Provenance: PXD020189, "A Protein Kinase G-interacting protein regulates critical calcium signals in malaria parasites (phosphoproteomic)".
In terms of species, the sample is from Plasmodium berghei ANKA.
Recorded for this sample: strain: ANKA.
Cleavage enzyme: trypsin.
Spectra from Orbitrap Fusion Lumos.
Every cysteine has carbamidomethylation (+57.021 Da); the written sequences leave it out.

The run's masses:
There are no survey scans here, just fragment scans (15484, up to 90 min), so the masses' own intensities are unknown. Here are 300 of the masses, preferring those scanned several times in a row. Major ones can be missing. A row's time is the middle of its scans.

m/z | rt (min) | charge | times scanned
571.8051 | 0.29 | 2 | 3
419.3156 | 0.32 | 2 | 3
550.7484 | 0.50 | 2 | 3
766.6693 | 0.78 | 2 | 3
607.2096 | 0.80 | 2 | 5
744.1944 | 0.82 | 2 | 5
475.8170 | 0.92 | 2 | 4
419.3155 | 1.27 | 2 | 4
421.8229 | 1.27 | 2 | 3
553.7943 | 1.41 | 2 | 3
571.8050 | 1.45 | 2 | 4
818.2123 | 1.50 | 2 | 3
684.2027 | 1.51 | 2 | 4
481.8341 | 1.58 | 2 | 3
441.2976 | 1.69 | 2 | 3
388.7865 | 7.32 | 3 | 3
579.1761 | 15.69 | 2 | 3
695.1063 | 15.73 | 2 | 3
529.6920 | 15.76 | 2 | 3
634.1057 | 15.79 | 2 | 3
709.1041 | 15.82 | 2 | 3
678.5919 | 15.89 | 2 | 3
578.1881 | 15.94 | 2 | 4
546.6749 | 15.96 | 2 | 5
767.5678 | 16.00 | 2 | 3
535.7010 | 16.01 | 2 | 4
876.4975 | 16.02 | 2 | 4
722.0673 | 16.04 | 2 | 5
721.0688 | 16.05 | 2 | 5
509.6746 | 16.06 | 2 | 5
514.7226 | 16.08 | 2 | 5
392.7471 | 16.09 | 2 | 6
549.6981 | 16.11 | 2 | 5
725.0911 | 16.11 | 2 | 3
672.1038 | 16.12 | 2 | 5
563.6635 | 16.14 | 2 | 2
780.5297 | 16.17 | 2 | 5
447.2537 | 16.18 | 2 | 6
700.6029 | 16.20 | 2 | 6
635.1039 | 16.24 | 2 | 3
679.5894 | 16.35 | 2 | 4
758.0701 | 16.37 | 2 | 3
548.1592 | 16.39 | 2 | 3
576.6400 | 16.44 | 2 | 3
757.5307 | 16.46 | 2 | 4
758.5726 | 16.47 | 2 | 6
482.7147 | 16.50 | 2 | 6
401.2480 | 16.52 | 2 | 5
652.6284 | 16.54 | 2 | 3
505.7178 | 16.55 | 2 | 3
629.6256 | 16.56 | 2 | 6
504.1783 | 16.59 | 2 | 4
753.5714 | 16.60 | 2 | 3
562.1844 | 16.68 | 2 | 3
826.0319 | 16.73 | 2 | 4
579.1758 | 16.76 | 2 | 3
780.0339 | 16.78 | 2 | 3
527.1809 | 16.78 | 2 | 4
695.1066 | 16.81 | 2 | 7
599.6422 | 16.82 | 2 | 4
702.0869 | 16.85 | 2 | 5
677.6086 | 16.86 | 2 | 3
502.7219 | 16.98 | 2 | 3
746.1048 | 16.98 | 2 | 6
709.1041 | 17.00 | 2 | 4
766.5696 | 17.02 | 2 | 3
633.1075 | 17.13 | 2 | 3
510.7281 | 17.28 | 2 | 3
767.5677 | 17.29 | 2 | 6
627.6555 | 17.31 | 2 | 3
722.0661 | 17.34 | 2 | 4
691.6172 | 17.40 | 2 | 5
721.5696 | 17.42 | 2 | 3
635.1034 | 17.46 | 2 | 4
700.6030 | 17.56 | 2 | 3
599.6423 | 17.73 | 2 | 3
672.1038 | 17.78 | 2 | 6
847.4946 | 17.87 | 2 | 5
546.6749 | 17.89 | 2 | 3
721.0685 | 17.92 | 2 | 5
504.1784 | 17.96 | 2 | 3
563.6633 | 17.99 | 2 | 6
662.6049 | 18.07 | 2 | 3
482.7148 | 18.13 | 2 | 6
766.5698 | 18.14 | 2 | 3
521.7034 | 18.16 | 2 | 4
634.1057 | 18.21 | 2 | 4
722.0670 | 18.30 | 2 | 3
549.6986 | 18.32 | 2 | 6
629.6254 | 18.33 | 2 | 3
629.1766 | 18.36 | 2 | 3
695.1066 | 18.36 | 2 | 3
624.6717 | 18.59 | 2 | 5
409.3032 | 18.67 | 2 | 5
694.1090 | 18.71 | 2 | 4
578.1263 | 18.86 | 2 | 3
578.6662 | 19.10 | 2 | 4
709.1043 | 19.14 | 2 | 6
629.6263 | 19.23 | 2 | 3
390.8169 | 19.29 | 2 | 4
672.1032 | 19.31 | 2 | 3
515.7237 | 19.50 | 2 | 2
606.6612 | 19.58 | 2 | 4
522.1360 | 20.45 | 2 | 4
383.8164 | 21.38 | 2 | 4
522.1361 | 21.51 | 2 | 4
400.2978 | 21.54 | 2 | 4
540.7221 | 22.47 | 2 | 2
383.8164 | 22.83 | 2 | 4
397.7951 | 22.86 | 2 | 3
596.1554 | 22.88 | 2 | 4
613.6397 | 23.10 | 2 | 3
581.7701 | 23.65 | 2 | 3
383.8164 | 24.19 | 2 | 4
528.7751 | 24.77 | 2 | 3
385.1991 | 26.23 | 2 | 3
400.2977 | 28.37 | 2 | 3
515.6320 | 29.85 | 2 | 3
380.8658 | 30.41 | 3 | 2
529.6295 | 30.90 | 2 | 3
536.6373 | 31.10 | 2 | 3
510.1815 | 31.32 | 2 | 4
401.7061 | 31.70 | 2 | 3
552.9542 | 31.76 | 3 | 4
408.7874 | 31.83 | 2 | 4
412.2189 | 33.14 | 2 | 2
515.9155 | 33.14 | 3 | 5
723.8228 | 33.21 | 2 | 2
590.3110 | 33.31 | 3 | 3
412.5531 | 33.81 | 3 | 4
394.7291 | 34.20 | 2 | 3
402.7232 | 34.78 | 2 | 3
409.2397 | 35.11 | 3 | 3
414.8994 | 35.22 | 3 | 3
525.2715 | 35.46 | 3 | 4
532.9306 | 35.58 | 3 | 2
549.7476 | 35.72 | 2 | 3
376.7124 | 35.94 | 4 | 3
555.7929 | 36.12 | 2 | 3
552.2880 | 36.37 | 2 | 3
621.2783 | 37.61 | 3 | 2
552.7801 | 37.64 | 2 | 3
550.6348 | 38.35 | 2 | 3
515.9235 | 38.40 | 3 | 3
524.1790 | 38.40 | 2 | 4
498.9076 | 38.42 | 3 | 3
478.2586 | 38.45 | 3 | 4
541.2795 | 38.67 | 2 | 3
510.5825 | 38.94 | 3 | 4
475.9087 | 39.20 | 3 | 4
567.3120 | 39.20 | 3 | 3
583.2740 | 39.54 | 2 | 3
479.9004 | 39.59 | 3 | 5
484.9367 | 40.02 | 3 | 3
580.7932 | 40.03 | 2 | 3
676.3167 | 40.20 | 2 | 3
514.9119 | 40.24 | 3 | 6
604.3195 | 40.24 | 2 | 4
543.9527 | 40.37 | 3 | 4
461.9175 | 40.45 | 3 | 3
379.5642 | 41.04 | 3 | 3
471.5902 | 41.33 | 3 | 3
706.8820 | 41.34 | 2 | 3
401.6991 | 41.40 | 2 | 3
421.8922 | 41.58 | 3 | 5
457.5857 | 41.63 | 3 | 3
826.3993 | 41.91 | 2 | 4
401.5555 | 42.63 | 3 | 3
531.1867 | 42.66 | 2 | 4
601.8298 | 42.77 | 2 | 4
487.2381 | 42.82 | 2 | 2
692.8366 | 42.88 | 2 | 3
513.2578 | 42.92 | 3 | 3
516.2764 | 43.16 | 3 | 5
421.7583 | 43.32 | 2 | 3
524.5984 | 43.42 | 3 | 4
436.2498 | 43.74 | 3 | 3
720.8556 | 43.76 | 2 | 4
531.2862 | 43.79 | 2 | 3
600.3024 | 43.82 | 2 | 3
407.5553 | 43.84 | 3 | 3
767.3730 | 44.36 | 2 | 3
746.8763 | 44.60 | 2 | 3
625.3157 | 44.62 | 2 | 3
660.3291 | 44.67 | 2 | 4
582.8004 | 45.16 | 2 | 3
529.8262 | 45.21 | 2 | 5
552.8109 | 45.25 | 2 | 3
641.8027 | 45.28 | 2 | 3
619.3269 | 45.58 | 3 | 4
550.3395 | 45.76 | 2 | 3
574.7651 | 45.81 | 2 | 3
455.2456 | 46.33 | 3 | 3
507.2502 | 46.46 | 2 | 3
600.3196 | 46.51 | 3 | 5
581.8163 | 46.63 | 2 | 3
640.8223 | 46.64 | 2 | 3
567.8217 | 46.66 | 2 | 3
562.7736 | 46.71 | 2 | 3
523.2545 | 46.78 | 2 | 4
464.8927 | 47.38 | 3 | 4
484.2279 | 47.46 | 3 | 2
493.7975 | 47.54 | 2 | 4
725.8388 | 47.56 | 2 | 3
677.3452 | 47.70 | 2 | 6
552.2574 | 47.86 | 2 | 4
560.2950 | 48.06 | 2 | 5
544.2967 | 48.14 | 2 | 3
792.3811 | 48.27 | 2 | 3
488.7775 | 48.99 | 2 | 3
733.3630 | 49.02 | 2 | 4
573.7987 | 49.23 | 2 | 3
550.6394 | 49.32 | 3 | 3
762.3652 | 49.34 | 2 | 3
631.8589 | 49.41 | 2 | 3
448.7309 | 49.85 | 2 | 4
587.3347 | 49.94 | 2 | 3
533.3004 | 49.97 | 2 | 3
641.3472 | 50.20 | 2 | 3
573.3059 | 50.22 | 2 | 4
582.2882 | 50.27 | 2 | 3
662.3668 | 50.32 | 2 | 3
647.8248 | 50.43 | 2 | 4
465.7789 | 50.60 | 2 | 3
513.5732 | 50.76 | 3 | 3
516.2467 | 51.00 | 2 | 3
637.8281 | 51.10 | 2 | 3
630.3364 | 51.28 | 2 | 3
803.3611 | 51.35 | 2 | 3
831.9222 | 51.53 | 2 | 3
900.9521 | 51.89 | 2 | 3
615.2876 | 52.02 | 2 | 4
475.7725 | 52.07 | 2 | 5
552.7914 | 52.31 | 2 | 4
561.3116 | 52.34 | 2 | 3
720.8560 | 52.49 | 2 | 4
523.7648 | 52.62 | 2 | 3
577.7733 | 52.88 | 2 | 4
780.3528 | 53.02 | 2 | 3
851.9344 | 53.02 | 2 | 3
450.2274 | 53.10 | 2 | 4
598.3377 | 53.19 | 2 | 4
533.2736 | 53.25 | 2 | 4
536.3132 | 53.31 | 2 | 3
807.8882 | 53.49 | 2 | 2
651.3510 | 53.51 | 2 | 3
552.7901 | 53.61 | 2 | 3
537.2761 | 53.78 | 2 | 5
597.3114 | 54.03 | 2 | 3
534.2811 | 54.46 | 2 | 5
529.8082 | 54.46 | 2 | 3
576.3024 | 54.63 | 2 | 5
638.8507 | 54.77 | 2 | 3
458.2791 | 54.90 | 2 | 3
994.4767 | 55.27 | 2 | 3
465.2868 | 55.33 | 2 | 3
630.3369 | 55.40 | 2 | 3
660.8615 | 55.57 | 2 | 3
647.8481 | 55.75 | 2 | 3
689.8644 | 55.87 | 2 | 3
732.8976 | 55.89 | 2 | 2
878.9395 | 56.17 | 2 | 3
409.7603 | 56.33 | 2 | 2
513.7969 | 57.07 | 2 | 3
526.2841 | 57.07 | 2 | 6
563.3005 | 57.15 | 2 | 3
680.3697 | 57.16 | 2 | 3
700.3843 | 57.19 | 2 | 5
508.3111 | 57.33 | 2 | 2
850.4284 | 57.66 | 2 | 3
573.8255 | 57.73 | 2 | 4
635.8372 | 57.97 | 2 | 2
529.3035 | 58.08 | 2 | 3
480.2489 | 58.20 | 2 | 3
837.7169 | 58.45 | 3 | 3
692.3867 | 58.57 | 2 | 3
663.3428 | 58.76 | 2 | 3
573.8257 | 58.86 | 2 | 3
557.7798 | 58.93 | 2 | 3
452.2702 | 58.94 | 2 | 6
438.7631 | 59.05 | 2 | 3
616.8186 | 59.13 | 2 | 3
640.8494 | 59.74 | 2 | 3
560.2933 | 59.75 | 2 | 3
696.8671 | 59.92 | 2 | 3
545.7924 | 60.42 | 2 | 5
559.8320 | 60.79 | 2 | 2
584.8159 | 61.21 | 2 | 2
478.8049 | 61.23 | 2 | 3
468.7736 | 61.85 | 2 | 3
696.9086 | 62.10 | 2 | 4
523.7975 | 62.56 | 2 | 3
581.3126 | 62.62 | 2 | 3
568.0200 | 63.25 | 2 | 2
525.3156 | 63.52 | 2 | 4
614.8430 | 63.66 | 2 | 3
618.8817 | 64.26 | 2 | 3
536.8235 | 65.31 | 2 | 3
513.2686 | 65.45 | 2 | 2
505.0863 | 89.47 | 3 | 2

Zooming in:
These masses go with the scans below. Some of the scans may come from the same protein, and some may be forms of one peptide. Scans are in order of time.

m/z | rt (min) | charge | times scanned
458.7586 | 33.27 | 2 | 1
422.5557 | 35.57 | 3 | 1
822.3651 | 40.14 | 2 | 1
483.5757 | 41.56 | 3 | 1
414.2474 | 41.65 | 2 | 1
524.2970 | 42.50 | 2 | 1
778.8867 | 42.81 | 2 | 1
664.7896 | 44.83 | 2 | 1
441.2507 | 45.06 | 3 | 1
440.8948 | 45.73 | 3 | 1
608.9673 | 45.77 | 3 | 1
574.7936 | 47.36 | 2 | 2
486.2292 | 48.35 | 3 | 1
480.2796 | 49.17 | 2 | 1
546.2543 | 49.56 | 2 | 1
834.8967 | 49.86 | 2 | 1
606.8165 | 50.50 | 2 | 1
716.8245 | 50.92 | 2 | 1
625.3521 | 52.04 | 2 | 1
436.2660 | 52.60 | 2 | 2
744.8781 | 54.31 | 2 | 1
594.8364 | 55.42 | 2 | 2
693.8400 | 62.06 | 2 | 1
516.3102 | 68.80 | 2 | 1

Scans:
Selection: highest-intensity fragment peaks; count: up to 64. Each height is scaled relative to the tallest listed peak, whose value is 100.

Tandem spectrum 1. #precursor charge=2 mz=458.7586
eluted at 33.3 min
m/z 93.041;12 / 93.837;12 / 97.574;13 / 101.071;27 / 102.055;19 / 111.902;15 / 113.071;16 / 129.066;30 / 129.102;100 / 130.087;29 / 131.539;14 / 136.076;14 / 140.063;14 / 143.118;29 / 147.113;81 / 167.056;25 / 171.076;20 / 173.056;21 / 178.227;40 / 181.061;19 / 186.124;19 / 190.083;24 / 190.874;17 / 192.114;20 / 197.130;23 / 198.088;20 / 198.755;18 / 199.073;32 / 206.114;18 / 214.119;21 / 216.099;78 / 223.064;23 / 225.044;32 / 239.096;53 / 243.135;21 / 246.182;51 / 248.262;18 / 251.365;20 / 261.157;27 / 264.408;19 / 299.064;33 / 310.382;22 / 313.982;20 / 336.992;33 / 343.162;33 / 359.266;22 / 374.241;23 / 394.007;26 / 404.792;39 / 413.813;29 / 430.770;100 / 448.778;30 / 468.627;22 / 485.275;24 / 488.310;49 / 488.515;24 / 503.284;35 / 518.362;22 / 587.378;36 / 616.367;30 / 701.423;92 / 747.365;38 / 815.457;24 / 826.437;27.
Marked peaks: 102.055: immonium E, 129.102: y1-H2O, 130.087: y1-NH3, 147.113: y1, 198.088: b2-H2O, 199.073: b2-NH3, 216.099: b2, 246.182: y2, 343.162: internal NVE, 359.266: y3, 488.310: y4, 587.378: y5, 701.423: y6
Proposed peptide: TNNVEIVK
Confidence: 99%
Protein: Uncharacterized protein (PBANKA_0804700, A0A509ANA5)

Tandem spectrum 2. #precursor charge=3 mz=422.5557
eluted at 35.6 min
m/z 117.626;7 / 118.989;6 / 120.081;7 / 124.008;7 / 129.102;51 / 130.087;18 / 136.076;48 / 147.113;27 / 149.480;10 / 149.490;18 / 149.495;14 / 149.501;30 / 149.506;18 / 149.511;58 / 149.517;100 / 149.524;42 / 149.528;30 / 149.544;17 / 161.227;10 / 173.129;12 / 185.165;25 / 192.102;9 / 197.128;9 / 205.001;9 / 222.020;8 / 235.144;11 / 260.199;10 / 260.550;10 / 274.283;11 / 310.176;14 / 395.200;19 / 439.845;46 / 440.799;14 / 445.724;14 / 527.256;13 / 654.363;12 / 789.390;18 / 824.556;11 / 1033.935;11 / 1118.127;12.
Marked peaks: 129.102: y1-H2O, 130.087: y1-NH3, 136.076: immonium Y, 147.113: y1, 185.165: a2, 310.176: y2, 395.200: y6++, 445.724: y7++, 527.256: y8++, 789.390: y6
Proposed peptide: IVYTHDNIYK
Confidence: 95%
Protein: Uncharacterized protein (PBANKA_0804700, A0A509ANA5)

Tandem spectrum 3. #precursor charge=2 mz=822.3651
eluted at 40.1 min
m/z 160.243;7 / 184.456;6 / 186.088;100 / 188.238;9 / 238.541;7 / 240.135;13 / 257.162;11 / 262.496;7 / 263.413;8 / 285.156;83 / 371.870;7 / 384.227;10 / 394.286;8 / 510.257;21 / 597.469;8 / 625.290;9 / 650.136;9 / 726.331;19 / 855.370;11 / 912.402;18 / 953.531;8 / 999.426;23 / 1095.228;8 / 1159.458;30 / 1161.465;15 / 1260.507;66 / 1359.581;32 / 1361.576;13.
Marked peaks: 186.088: b2, 257.162: a3, 285.156: b3, 384.227: b4, 510.257: y4, 625.290: y5, 726.331: y6, 855.370: y7, 912.402: y8, 999.426: y9, 1159.458: y10, 1260.507: y11, 1359.581: y12
Proposed peptide: ANVVTCSGETDSFEK
Confidence: 99%
Protein: Uncharacterized protein (PBANKA_0804700, A0A509ANA5)

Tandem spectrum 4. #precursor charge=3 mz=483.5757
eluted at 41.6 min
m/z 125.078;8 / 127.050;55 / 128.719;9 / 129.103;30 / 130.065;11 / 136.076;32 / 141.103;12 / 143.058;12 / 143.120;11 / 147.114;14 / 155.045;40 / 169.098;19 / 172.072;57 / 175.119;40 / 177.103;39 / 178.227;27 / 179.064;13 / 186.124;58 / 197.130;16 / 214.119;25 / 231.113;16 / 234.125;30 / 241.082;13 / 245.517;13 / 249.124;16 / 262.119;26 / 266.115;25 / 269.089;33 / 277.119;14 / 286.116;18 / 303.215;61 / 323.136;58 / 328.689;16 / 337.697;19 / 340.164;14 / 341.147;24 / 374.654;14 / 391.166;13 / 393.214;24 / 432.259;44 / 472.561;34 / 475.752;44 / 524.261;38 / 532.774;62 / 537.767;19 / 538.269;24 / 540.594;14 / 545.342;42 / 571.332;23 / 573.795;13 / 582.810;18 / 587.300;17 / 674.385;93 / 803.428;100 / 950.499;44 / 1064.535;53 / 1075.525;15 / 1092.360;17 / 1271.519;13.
Marked peaks: 155.045: b2-NH3, 172.072: b2, 175.119: y1, 186.124: internal NV-CO, 214.119: internal NV, 234.125: internal NF-CO, 249.124: internal FE-CO, 262.119: internal NF, 269.089: b3-NH3, 277.119: internal FE, 286.116: b3, 303.215: y2, 328.689: y5-H2O++, 337.697: y5++, 391.166: internal NFE, 393.214: y6-H2O++, 432.259: y3, 475.752: y7++, 524.261: y8-NH3++, 532.774: y8++, 545.342: y4, 573.795: y9-NH3++, 674.385: y5, 803.428: y6, 950.499: y7, 1064.535: y8
Proposed peptide: GNNVNFEEIEKR
Confidence: 99%
Protein: NE-rich protein (PBANKA_0621300, A0A509AFF7)

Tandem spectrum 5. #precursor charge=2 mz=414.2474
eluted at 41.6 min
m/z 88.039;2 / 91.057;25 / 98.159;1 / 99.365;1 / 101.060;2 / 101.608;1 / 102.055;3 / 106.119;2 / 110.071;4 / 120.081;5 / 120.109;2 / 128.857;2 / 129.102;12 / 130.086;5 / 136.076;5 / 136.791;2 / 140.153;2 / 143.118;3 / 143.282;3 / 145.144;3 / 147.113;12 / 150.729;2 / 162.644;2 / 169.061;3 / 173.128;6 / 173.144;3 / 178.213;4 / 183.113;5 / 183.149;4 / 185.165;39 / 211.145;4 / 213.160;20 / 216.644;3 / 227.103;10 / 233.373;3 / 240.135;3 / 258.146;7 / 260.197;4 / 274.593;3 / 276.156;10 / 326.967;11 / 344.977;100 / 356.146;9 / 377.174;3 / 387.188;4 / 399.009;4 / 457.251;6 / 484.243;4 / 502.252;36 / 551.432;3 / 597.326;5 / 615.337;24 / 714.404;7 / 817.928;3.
Marked peaks: 102.055: immonium E, 129.102: y1-H2O, 130.086: y1-NH3, 147.113: y1, 185.165: a2, 213.160: b2, 258.146: y2-H2O, 276.156: y2, 356.146: internal PEE, 387.188: y3-H2O, 484.243: y4-H2O, 502.252: y4, 597.326: y5-H2O, 615.337: y5, 714.404: y6
Proposed peptide: IVLPEEK
Confidence: 90%
Protein: Uncharacterized protein (PBANKA_0804700, A0A509ANA5)

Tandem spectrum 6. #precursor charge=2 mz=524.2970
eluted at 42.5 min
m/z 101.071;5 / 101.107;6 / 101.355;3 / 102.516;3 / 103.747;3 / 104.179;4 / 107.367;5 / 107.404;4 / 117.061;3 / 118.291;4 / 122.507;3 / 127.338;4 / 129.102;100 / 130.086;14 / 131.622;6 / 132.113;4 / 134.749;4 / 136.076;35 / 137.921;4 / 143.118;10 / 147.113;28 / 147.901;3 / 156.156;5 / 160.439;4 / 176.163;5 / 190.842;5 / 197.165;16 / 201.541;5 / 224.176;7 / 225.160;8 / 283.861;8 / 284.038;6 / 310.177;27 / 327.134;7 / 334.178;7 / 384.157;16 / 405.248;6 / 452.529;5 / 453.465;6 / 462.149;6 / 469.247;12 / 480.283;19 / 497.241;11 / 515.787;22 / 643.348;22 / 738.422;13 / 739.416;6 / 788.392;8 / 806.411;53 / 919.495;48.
Marked peaks: 101.107: a1, 129.102: y1-H2O, 130.086: y1-NH3, 136.076: immonium Y, 147.113: y1, 224.176: b2-H2O, 225.160: b2-NH3, 310.177: y2, 327.134: internal YY, 334.178: internal YGL, 384.157: internal YYG, 405.248: b3, 480.283: y4, 497.241: internal LYYG, 515.787: prec-NH3++, 643.348: y5, 738.422: b6, 806.411: y6, 919.495: y7
Proposed peptide: KLYYGLYK
Confidence: 99%
Protein: Uncharacterized protein (PBANKA_0804700, A0A509ANA5)

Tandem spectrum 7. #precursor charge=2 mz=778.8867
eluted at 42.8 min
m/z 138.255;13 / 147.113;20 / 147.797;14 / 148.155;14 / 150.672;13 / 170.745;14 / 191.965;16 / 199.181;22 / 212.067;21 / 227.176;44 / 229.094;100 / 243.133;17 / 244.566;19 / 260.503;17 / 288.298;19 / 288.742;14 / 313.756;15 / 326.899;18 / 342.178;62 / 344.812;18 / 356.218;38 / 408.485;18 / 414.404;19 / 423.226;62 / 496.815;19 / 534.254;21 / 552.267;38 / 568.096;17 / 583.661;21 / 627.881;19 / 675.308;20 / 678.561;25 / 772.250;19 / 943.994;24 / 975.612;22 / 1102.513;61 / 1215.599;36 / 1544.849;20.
Marked peaks: 147.113: y1, 212.067: b2-NH3, 229.094: b2, 342.178: b3, 675.308: y6, 1102.513: y10, 1215.599: y11
Proposed peptide: NNIIVDNVNADNNK
Confidence: 90%
Protein: NE-rich protein (PBANKA_0621300, A0A509AFF7)

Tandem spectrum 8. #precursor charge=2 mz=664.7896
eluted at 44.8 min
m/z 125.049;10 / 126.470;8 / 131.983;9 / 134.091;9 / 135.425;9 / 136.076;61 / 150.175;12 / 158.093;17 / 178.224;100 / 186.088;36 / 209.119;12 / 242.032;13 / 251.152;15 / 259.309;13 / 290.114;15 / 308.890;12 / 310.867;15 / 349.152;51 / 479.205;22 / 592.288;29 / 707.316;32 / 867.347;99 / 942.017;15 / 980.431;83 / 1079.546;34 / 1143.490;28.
Marked peaks: 136.076: immonium Y, 158.093: a2, 186.088: b2, 349.152: b3, 479.205: y4, 592.288: y5, 707.316: y6, 867.347: y7, 980.431: y8, 1143.490: y9
Proposed peptide: NAYICDIGSCR
Confidence: 99%
Protein: Uncharacterized protein (PBANKA_0804700, A0A509ANA5)

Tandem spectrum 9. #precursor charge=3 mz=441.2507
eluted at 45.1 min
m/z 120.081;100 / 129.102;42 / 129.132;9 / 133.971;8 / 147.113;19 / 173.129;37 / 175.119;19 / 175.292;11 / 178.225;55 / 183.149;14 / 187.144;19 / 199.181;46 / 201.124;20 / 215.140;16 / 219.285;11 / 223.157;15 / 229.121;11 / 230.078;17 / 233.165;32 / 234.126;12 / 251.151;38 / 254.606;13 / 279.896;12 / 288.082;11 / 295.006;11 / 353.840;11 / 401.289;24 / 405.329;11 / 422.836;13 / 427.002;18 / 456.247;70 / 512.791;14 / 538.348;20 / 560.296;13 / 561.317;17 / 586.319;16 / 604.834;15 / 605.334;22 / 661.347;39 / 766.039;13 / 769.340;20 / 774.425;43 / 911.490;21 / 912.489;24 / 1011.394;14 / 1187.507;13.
Marked peaks: 120.081: immonium F, 173.129: a2, 175.119: y1, 201.124: b2, 456.247: y7++, 512.791: y8++, 560.296: y4, 561.317: y9++, 604.834: y10++, 605.334: y10++ isotope, 661.347: y5, 774.425: y6, 911.490: y7, 912.489: y7 isotope
Proposed peptide: ISPLHLTHFTR
Confidence: 99%
Protein: NE-rich protein (PBANKA_0621300, A0A509AFF7)

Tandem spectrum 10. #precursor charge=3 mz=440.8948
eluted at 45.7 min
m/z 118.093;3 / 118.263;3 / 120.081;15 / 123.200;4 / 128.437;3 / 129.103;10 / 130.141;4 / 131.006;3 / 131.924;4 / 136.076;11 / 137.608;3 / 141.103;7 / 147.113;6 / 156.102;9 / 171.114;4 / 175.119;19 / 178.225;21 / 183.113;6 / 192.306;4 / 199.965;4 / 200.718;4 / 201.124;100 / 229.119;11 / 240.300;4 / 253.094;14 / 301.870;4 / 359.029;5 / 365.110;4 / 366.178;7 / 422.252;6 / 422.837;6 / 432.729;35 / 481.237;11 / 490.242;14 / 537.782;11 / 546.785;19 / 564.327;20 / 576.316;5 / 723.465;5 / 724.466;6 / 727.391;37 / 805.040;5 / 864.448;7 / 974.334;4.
Marked peaks: 120.081: immonium F, 136.076: immonium Y, 175.119: y1, 201.124: a2, 229.119: b2, 253.094: internal DH, 366.178: internal LDH, 432.729: y6++, 481.237: y7-H2O++, 490.242: y7++, 537.782: y8-H2O++, 546.785: y8++, 564.327: y4, 727.391: y5, 864.448: y6
Proposed peptide: DILDHYNFKR
Confidence: 99%
Protein: Uncharacterized protein (PBANKA_0804700, A0A509ANA5)

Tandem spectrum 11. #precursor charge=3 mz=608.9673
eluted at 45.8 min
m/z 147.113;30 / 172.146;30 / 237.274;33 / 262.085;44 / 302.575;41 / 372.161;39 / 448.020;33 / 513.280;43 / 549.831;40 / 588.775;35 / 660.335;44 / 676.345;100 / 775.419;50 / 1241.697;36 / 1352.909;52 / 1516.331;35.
Marked peaks: 147.113: y1, 513.280: b4, 660.335: y6, 676.345: b5, 775.419: b6
Proposed peptide: RIENYVFNEENVGNK
Confidence: 90%
Protein: Uncharacterized protein (PBANKA_0804700, A0A509ANA5)

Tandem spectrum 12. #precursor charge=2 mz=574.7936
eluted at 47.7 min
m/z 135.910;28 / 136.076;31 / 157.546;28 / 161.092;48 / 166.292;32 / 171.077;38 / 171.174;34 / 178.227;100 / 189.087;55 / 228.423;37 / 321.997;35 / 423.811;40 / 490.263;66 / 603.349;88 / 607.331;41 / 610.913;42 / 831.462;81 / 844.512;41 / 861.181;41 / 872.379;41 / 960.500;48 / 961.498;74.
Marked peaks: 161.092: a2, 171.077: b2-H2O, 189.087: b2, 490.263: y4, 603.349: y5, 831.462: y7, 960.500: y8
Proposed peptide: TSEDLIESVR
Confidence: 90%
Protein: NE-rich protein (PBANKA_0621300, A0A509AFF7)

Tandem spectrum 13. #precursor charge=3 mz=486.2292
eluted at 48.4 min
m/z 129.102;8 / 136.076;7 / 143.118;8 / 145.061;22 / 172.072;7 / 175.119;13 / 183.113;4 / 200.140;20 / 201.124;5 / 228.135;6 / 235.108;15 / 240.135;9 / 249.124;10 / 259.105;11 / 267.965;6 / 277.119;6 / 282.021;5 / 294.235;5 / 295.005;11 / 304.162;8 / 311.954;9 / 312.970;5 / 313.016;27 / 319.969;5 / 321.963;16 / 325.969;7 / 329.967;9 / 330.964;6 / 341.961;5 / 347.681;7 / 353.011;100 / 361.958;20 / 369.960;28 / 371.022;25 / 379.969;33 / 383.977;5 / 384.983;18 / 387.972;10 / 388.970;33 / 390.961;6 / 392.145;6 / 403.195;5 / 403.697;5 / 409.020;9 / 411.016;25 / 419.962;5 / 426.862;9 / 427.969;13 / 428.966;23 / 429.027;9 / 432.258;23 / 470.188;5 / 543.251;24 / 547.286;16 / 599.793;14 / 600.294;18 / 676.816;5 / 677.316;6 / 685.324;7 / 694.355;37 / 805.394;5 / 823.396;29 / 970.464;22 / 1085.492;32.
Marked peaks: 145.061: b2, 175.119: y1, 259.105: b3, 304.162: y2, 347.681: y5++, 392.145: internal DFE, 403.195: y6-H2O++, 432.258: y3, 470.188: b5-NH3, 543.251: y8++, 547.286: y4, 599.793: y9++, 600.294: y9++ isotope, 676.816: y11-NH3++, 677.316: y11-NH3++ isotope, 685.324: y11++, 694.355: y5, 805.394: y6-H2O, 823.396: y6, 970.464: y7, 1085.492: y8
Proposed peptide: SGNLDFEFDKER
Confidence: 99%
Protein: NE-rich protein (PBANKA_0621300, A0A509AFF7)

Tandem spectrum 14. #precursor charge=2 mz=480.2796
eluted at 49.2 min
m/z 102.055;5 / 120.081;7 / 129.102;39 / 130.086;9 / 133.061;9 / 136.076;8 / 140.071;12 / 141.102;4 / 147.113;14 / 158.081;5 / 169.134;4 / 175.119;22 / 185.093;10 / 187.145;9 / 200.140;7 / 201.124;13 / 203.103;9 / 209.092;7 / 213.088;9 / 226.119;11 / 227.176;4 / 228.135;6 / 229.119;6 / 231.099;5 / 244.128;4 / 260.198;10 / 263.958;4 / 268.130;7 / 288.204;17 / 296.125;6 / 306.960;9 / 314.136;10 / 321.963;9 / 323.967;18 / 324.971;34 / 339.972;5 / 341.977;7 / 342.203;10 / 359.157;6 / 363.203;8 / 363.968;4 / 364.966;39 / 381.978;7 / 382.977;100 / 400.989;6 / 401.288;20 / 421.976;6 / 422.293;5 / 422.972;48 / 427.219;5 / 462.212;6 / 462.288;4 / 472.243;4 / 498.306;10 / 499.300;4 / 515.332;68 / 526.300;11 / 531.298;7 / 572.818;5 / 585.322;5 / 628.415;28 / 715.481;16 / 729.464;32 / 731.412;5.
Marked peaks: 102.055: a1, 175.119: y1, 203.103: a2, 213.088: b2-H2O, 231.099: b2, 288.204: y2, 314.136: b3-H2O, 401.288: y3, 427.219: b4-H2O, 498.306: y4-NH3, 515.332: y4, 628.415: y5, 729.464: y6
Proposed peptide: ETTLNIIR
Confidence: 99%
Protein: NE-rich protein (PBANKA_0621300, A0A509AFF7)

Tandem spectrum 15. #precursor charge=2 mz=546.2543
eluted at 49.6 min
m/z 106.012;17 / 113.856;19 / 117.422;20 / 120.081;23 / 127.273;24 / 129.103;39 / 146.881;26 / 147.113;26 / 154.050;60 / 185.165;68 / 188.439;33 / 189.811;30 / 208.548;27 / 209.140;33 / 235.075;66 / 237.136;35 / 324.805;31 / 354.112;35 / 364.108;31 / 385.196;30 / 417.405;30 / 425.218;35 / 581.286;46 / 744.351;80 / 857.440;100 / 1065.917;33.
Marked peaks: 120.081: immonium F, 235.075: b2, 581.286: y4, 744.351: y5, 857.440: y6
Proposed peptide: SM(+15.99)IYFVCR
Confidence: 80%
Protein: Uncharacterized protein (PBANKA_0804700, A0A509ANA5), if the peptide is right

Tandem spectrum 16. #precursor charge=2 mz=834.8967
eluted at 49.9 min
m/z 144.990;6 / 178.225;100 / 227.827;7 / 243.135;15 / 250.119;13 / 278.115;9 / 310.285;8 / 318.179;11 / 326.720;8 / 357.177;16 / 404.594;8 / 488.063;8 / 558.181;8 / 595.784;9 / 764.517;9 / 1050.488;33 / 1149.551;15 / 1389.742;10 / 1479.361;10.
Marked peaks: 243.135: b2, 318.179: y3, 357.177: b3, 1050.488: y9, 1149.551: y10
Proposed peptide: IENYVFNEENVGNK
Confidence: 90%
Protein: Uncharacterized protein (PBANKA_0804700, A0A509ANA5)

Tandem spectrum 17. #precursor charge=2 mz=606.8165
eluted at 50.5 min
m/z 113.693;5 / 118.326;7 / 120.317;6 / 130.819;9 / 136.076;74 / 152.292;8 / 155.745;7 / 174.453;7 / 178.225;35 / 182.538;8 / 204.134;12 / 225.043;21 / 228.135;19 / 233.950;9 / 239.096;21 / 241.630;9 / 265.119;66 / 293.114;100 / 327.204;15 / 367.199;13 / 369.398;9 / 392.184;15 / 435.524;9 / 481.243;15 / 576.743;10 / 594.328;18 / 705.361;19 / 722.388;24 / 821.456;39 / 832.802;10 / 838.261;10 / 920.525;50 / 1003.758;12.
Marked peaks: 136.076: immonium Y, 204.134: y2, 228.135: internal VQ, 265.119: a2, 293.114: b2, 327.204: internal VVQ, 367.199: y3, 392.184: b3, 481.243: y4, 594.328: y5, 705.361: y6-NH3, 722.388: y6, 821.456: y7, 920.525: y8
Proposed peptide: YEVVQLNYGK
Confidence: 99%
Protein: NE-rich protein (PBANKA_0621300, A0A509AFF7)

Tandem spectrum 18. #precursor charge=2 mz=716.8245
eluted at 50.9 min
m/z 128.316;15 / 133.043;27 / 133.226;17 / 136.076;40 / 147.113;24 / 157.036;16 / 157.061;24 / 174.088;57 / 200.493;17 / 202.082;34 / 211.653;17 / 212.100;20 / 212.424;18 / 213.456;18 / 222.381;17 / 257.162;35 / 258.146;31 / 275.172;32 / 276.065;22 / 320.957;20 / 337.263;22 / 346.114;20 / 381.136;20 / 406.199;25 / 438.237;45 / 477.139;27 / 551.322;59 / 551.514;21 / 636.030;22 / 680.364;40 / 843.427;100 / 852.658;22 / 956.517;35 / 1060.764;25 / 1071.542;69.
Marked peaks: 133.043: immonium C(cam), 136.076: immonium Y, 147.113: y1, 174.088: a2, 202.082: b2, 257.162: y2-H2O, 258.146: y2-NH3, 275.172: y2, 276.065: internal CD, 406.199: internal IYE, 438.237: y3, 477.139: b4, 551.322: y4, 680.364: y5, 843.427: y6, 956.517: y7, 1071.542: y8
Proposed peptide: NSCDIYELYQK
Confidence: 99%
Protein: NE-rich protein (PBANKA_0621300, A0A509AFF7)

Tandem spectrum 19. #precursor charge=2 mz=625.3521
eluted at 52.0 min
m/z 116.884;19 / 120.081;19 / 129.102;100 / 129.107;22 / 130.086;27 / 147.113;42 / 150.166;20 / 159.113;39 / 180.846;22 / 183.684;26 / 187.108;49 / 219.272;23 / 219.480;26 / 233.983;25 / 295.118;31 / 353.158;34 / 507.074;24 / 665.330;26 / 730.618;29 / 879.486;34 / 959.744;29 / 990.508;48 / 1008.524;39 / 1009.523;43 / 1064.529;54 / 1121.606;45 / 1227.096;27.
Marked peaks: 120.081: immonium F, 129.102: y1-H2O, 130.086: y1-NH3, 147.113: y1, 879.486: y7, 990.508: b8, 1008.524: y8, 1009.523: y8 isotope, 1121.606: y9
Proposed peptide: KLEQCIFALK
Confidence: 98%
Protein: NE-rich protein (PBANKA_0621300, A0A509AFF7)

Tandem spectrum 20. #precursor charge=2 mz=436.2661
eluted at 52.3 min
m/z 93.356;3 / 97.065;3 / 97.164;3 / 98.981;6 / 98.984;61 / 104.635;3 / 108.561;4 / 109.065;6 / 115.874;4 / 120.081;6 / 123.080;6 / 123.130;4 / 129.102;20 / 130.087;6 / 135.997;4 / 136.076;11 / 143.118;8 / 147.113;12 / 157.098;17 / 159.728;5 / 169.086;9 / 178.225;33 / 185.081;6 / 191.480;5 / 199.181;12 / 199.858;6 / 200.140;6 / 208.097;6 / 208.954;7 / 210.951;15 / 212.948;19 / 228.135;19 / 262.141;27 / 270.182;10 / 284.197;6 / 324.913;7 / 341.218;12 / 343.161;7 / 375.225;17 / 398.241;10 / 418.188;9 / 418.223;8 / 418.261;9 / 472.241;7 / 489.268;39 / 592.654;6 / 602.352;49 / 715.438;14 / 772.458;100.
Marked peaks: 129.102: a2, 130.087: y1-NH3, 147.113: y1, 157.098: b2, 200.140: internal IN-CO, 228.135: internal IN, 262.141: y2, 270.182: b3, 284.197: internal GLI, 341.218: internal LIN, 343.161: internal NLD, 375.225: y3, 398.241: internal GLIN, 472.241: y4-NH3, 489.268: y4, 602.352: y5, 715.438: y6, 772.458: y7
Proposed peptide: VGLINLDK
Confidence: 99%
Protein: Uncharacterized protein (PBANKA_0804700, A0A509ANA5)

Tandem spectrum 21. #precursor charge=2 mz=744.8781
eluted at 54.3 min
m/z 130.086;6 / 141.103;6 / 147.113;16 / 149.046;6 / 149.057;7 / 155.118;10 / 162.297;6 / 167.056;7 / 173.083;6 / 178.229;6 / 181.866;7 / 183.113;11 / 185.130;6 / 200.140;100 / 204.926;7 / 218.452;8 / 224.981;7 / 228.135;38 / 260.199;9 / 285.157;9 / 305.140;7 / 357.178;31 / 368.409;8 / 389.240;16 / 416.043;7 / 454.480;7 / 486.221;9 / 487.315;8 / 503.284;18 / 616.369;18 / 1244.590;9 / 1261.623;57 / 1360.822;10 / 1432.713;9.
Marked peaks: 130.086: y1-NH3, 147.113: y1, 200.140: a2, 228.135: b2, 260.199: y2, 285.157: b3, 357.178: internal INE, 389.240: y3, 503.284: y4, 616.369: y5, 1244.590: y11-NH3, 1261.623: y11
Proposed peptide: NIGSCNNLINEIK
Confidence: 99%
Protein: NE-rich protein (PBANKA_0621300, A0A509AFF7)

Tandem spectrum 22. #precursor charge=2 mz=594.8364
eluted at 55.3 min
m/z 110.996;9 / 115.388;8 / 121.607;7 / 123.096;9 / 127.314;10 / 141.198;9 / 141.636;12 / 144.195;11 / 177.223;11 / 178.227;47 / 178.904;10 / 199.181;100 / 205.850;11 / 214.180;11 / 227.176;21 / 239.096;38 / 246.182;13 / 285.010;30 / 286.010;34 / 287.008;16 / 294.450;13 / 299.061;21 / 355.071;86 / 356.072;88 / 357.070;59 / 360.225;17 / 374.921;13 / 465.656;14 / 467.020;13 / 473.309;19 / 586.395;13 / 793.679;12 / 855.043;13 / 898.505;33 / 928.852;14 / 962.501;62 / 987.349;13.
Marked peaks: 199.181: a2, 227.176: b2, 246.182: y2, 360.225: y3, 473.309: y4, 586.395: y5, 898.505: y8-CH4SO, 962.501: y8
Proposed peptide: ILNDM(+15.99)LLNVK
Confidence: 99%
Protein: Uncharacterized protein (PBANKA_0804700, A0A509ANA5)

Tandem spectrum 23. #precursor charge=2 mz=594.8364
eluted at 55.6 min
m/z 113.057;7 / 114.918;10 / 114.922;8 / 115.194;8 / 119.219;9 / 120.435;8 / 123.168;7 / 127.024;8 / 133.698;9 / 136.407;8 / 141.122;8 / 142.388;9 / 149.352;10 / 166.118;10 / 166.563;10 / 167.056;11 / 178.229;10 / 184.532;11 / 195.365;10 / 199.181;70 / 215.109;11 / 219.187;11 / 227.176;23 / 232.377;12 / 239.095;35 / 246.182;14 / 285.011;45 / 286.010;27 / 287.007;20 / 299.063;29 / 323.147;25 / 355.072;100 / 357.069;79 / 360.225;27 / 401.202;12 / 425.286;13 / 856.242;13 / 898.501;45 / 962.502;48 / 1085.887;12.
Same precursor as scan 22 and at about the same time. Recurring here: scan 22's b2, y2, y3 and y8.
Marked peaks: 199.181: a2, 227.176: b2, 246.182: y2, 360.225: y3, 898.501: y8-CH4SO, 962.502: y8
Proposed peptide: ILNDM(+15.99)LLNVK
Confidence: 90%
Protein: Uncharacterized protein (PBANKA_0804700, A0A509ANA5)

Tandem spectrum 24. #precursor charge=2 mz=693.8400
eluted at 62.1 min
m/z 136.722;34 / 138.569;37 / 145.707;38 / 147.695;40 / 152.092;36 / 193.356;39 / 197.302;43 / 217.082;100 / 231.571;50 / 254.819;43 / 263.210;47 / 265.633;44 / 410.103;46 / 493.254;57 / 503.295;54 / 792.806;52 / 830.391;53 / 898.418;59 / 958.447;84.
Marked peaks: 217.082: b2, 830.391: y6, 958.447: y7
Proposed peptide: SEVLQFFM(+15.99)QNK
Confidence: 90%
Protein: Uncharacterized protein (PBANKA_0804700, A0A509ANA5)

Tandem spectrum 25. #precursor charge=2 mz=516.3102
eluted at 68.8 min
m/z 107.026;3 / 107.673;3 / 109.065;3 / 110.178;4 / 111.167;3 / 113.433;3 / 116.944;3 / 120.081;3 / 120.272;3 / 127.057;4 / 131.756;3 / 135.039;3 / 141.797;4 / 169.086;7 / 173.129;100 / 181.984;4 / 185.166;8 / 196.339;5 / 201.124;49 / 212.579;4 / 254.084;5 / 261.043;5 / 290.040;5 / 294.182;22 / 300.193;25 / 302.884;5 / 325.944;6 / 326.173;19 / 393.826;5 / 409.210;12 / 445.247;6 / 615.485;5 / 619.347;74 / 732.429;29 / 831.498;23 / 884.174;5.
Marked peaks: 120.081: immonium F, 173.129: a2, 201.124: b2, 294.182: y2, 300.193: b3, 326.173: internal PID, 409.210: y3, 619.347: y5, 732.429: y6, 831.498: y7
Proposed peptide: SIVIPIDFK
Confidence: 99%
Protein: NE-rich protein (PBANKA_0621300, A0A509AFF7)

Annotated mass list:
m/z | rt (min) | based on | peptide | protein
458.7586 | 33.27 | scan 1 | TNNVEIVK | Uncharacterized protein (A0A509ANA5)
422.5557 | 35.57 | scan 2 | IVYTHDNIYK | Uncharacterized protein (A0A509ANA5)
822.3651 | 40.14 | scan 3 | ANVVTCSGETDSFEK | Uncharacterized protein (A0A509ANA5)
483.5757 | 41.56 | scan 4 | GNNVNFEEIEKR | NE-rich protein (A0A509AFF7)
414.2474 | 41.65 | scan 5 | IVLPEEK | Uncharacterized protein (A0A509ANA5)
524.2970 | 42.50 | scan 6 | KLYYGLYK | Uncharacterized protein (A0A509ANA5)
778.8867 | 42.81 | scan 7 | NNIIVDNVNADNNK | NE-rich protein (A0A509AFF7)
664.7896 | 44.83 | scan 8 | NAYICDIGSCR | Uncharacterized protein (A0A509ANA5)
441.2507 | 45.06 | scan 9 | ISPLHLTHFTR | NE-rich protein (A0A509AFF7)
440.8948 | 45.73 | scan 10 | DILDHYNFKR | Uncharacterized protein (A0A509ANA5)
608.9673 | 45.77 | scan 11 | RIENYVFNEENVGNK | Uncharacterized protein (A0A509ANA5)
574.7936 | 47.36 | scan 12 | TSEDLIESVR | NE-rich protein (A0A509AFF7)
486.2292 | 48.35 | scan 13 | SGNLDFEFDKER | NE-rich protein (A0A509AFF7)
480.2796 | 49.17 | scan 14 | ETTLNIIR | NE-rich protein (A0A509AFF7)
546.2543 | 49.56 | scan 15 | SM(+15.99)IYFVCR (uncertain) | Uncharacterized protein (A0A509ANA5), if the peptide is right
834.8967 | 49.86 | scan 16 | IENYVFNEENVGNK | Uncharacterized protein (A0A509ANA5)
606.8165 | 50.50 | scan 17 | YEVVQLNYGK | NE-rich protein (A0A509AFF7)
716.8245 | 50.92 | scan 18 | NSCDIYELYQK | NE-rich protein (A0A509AFF7)
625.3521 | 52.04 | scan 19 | KLEQCIFALK | NE-rich protein (A0A509AFF7)
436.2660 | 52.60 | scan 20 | VGLINLDK | Uncharacterized protein (A0A509ANA5)
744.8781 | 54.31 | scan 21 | NIGSCNNLINEIK | NE-rich protein (A0A509AFF7)
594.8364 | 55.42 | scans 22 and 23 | ILNDM(+15.99)LLNVK | Uncharacterized protein (A0A509ANA5)
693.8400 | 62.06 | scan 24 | SEVLQFFM(+15.99)QNK | Uncharacterized protein (A0A509ANA5)
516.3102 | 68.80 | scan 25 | SIVIPIDFK | NE-rich protein (A0A509AFF7)

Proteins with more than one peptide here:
- Scans 1, 2, 3, 5, 6, 8, 10, 11, 16, 20, 22, 23 and 24: 12 peptides of Uncharacterized protein (PBANKA_0804700, A0A509ANA5). These scans cover residues 133-142, 549-563, 751-761, 783-792, 911-921, 1063-1077, 1146-1153, 1211-1218, 1225-1234, 1273-1280 and 1318-1324 of its 1430 residues. Scan 15 may belong here too.
- Scans 4, 7, 9, 12, 13, 14, 17, 18, 19, 21 and 25: 11 peptides of NE-rich protein (PBANKA_0621300, A0A509AFF7). These scans cover residues 345-355, 446-455, 728-739, 931-942, 967-974, 1029-1038, 1274-1284, 1367-1380, 1654-1663, 1706-1718 and 1721-1729 of its 1737 residues.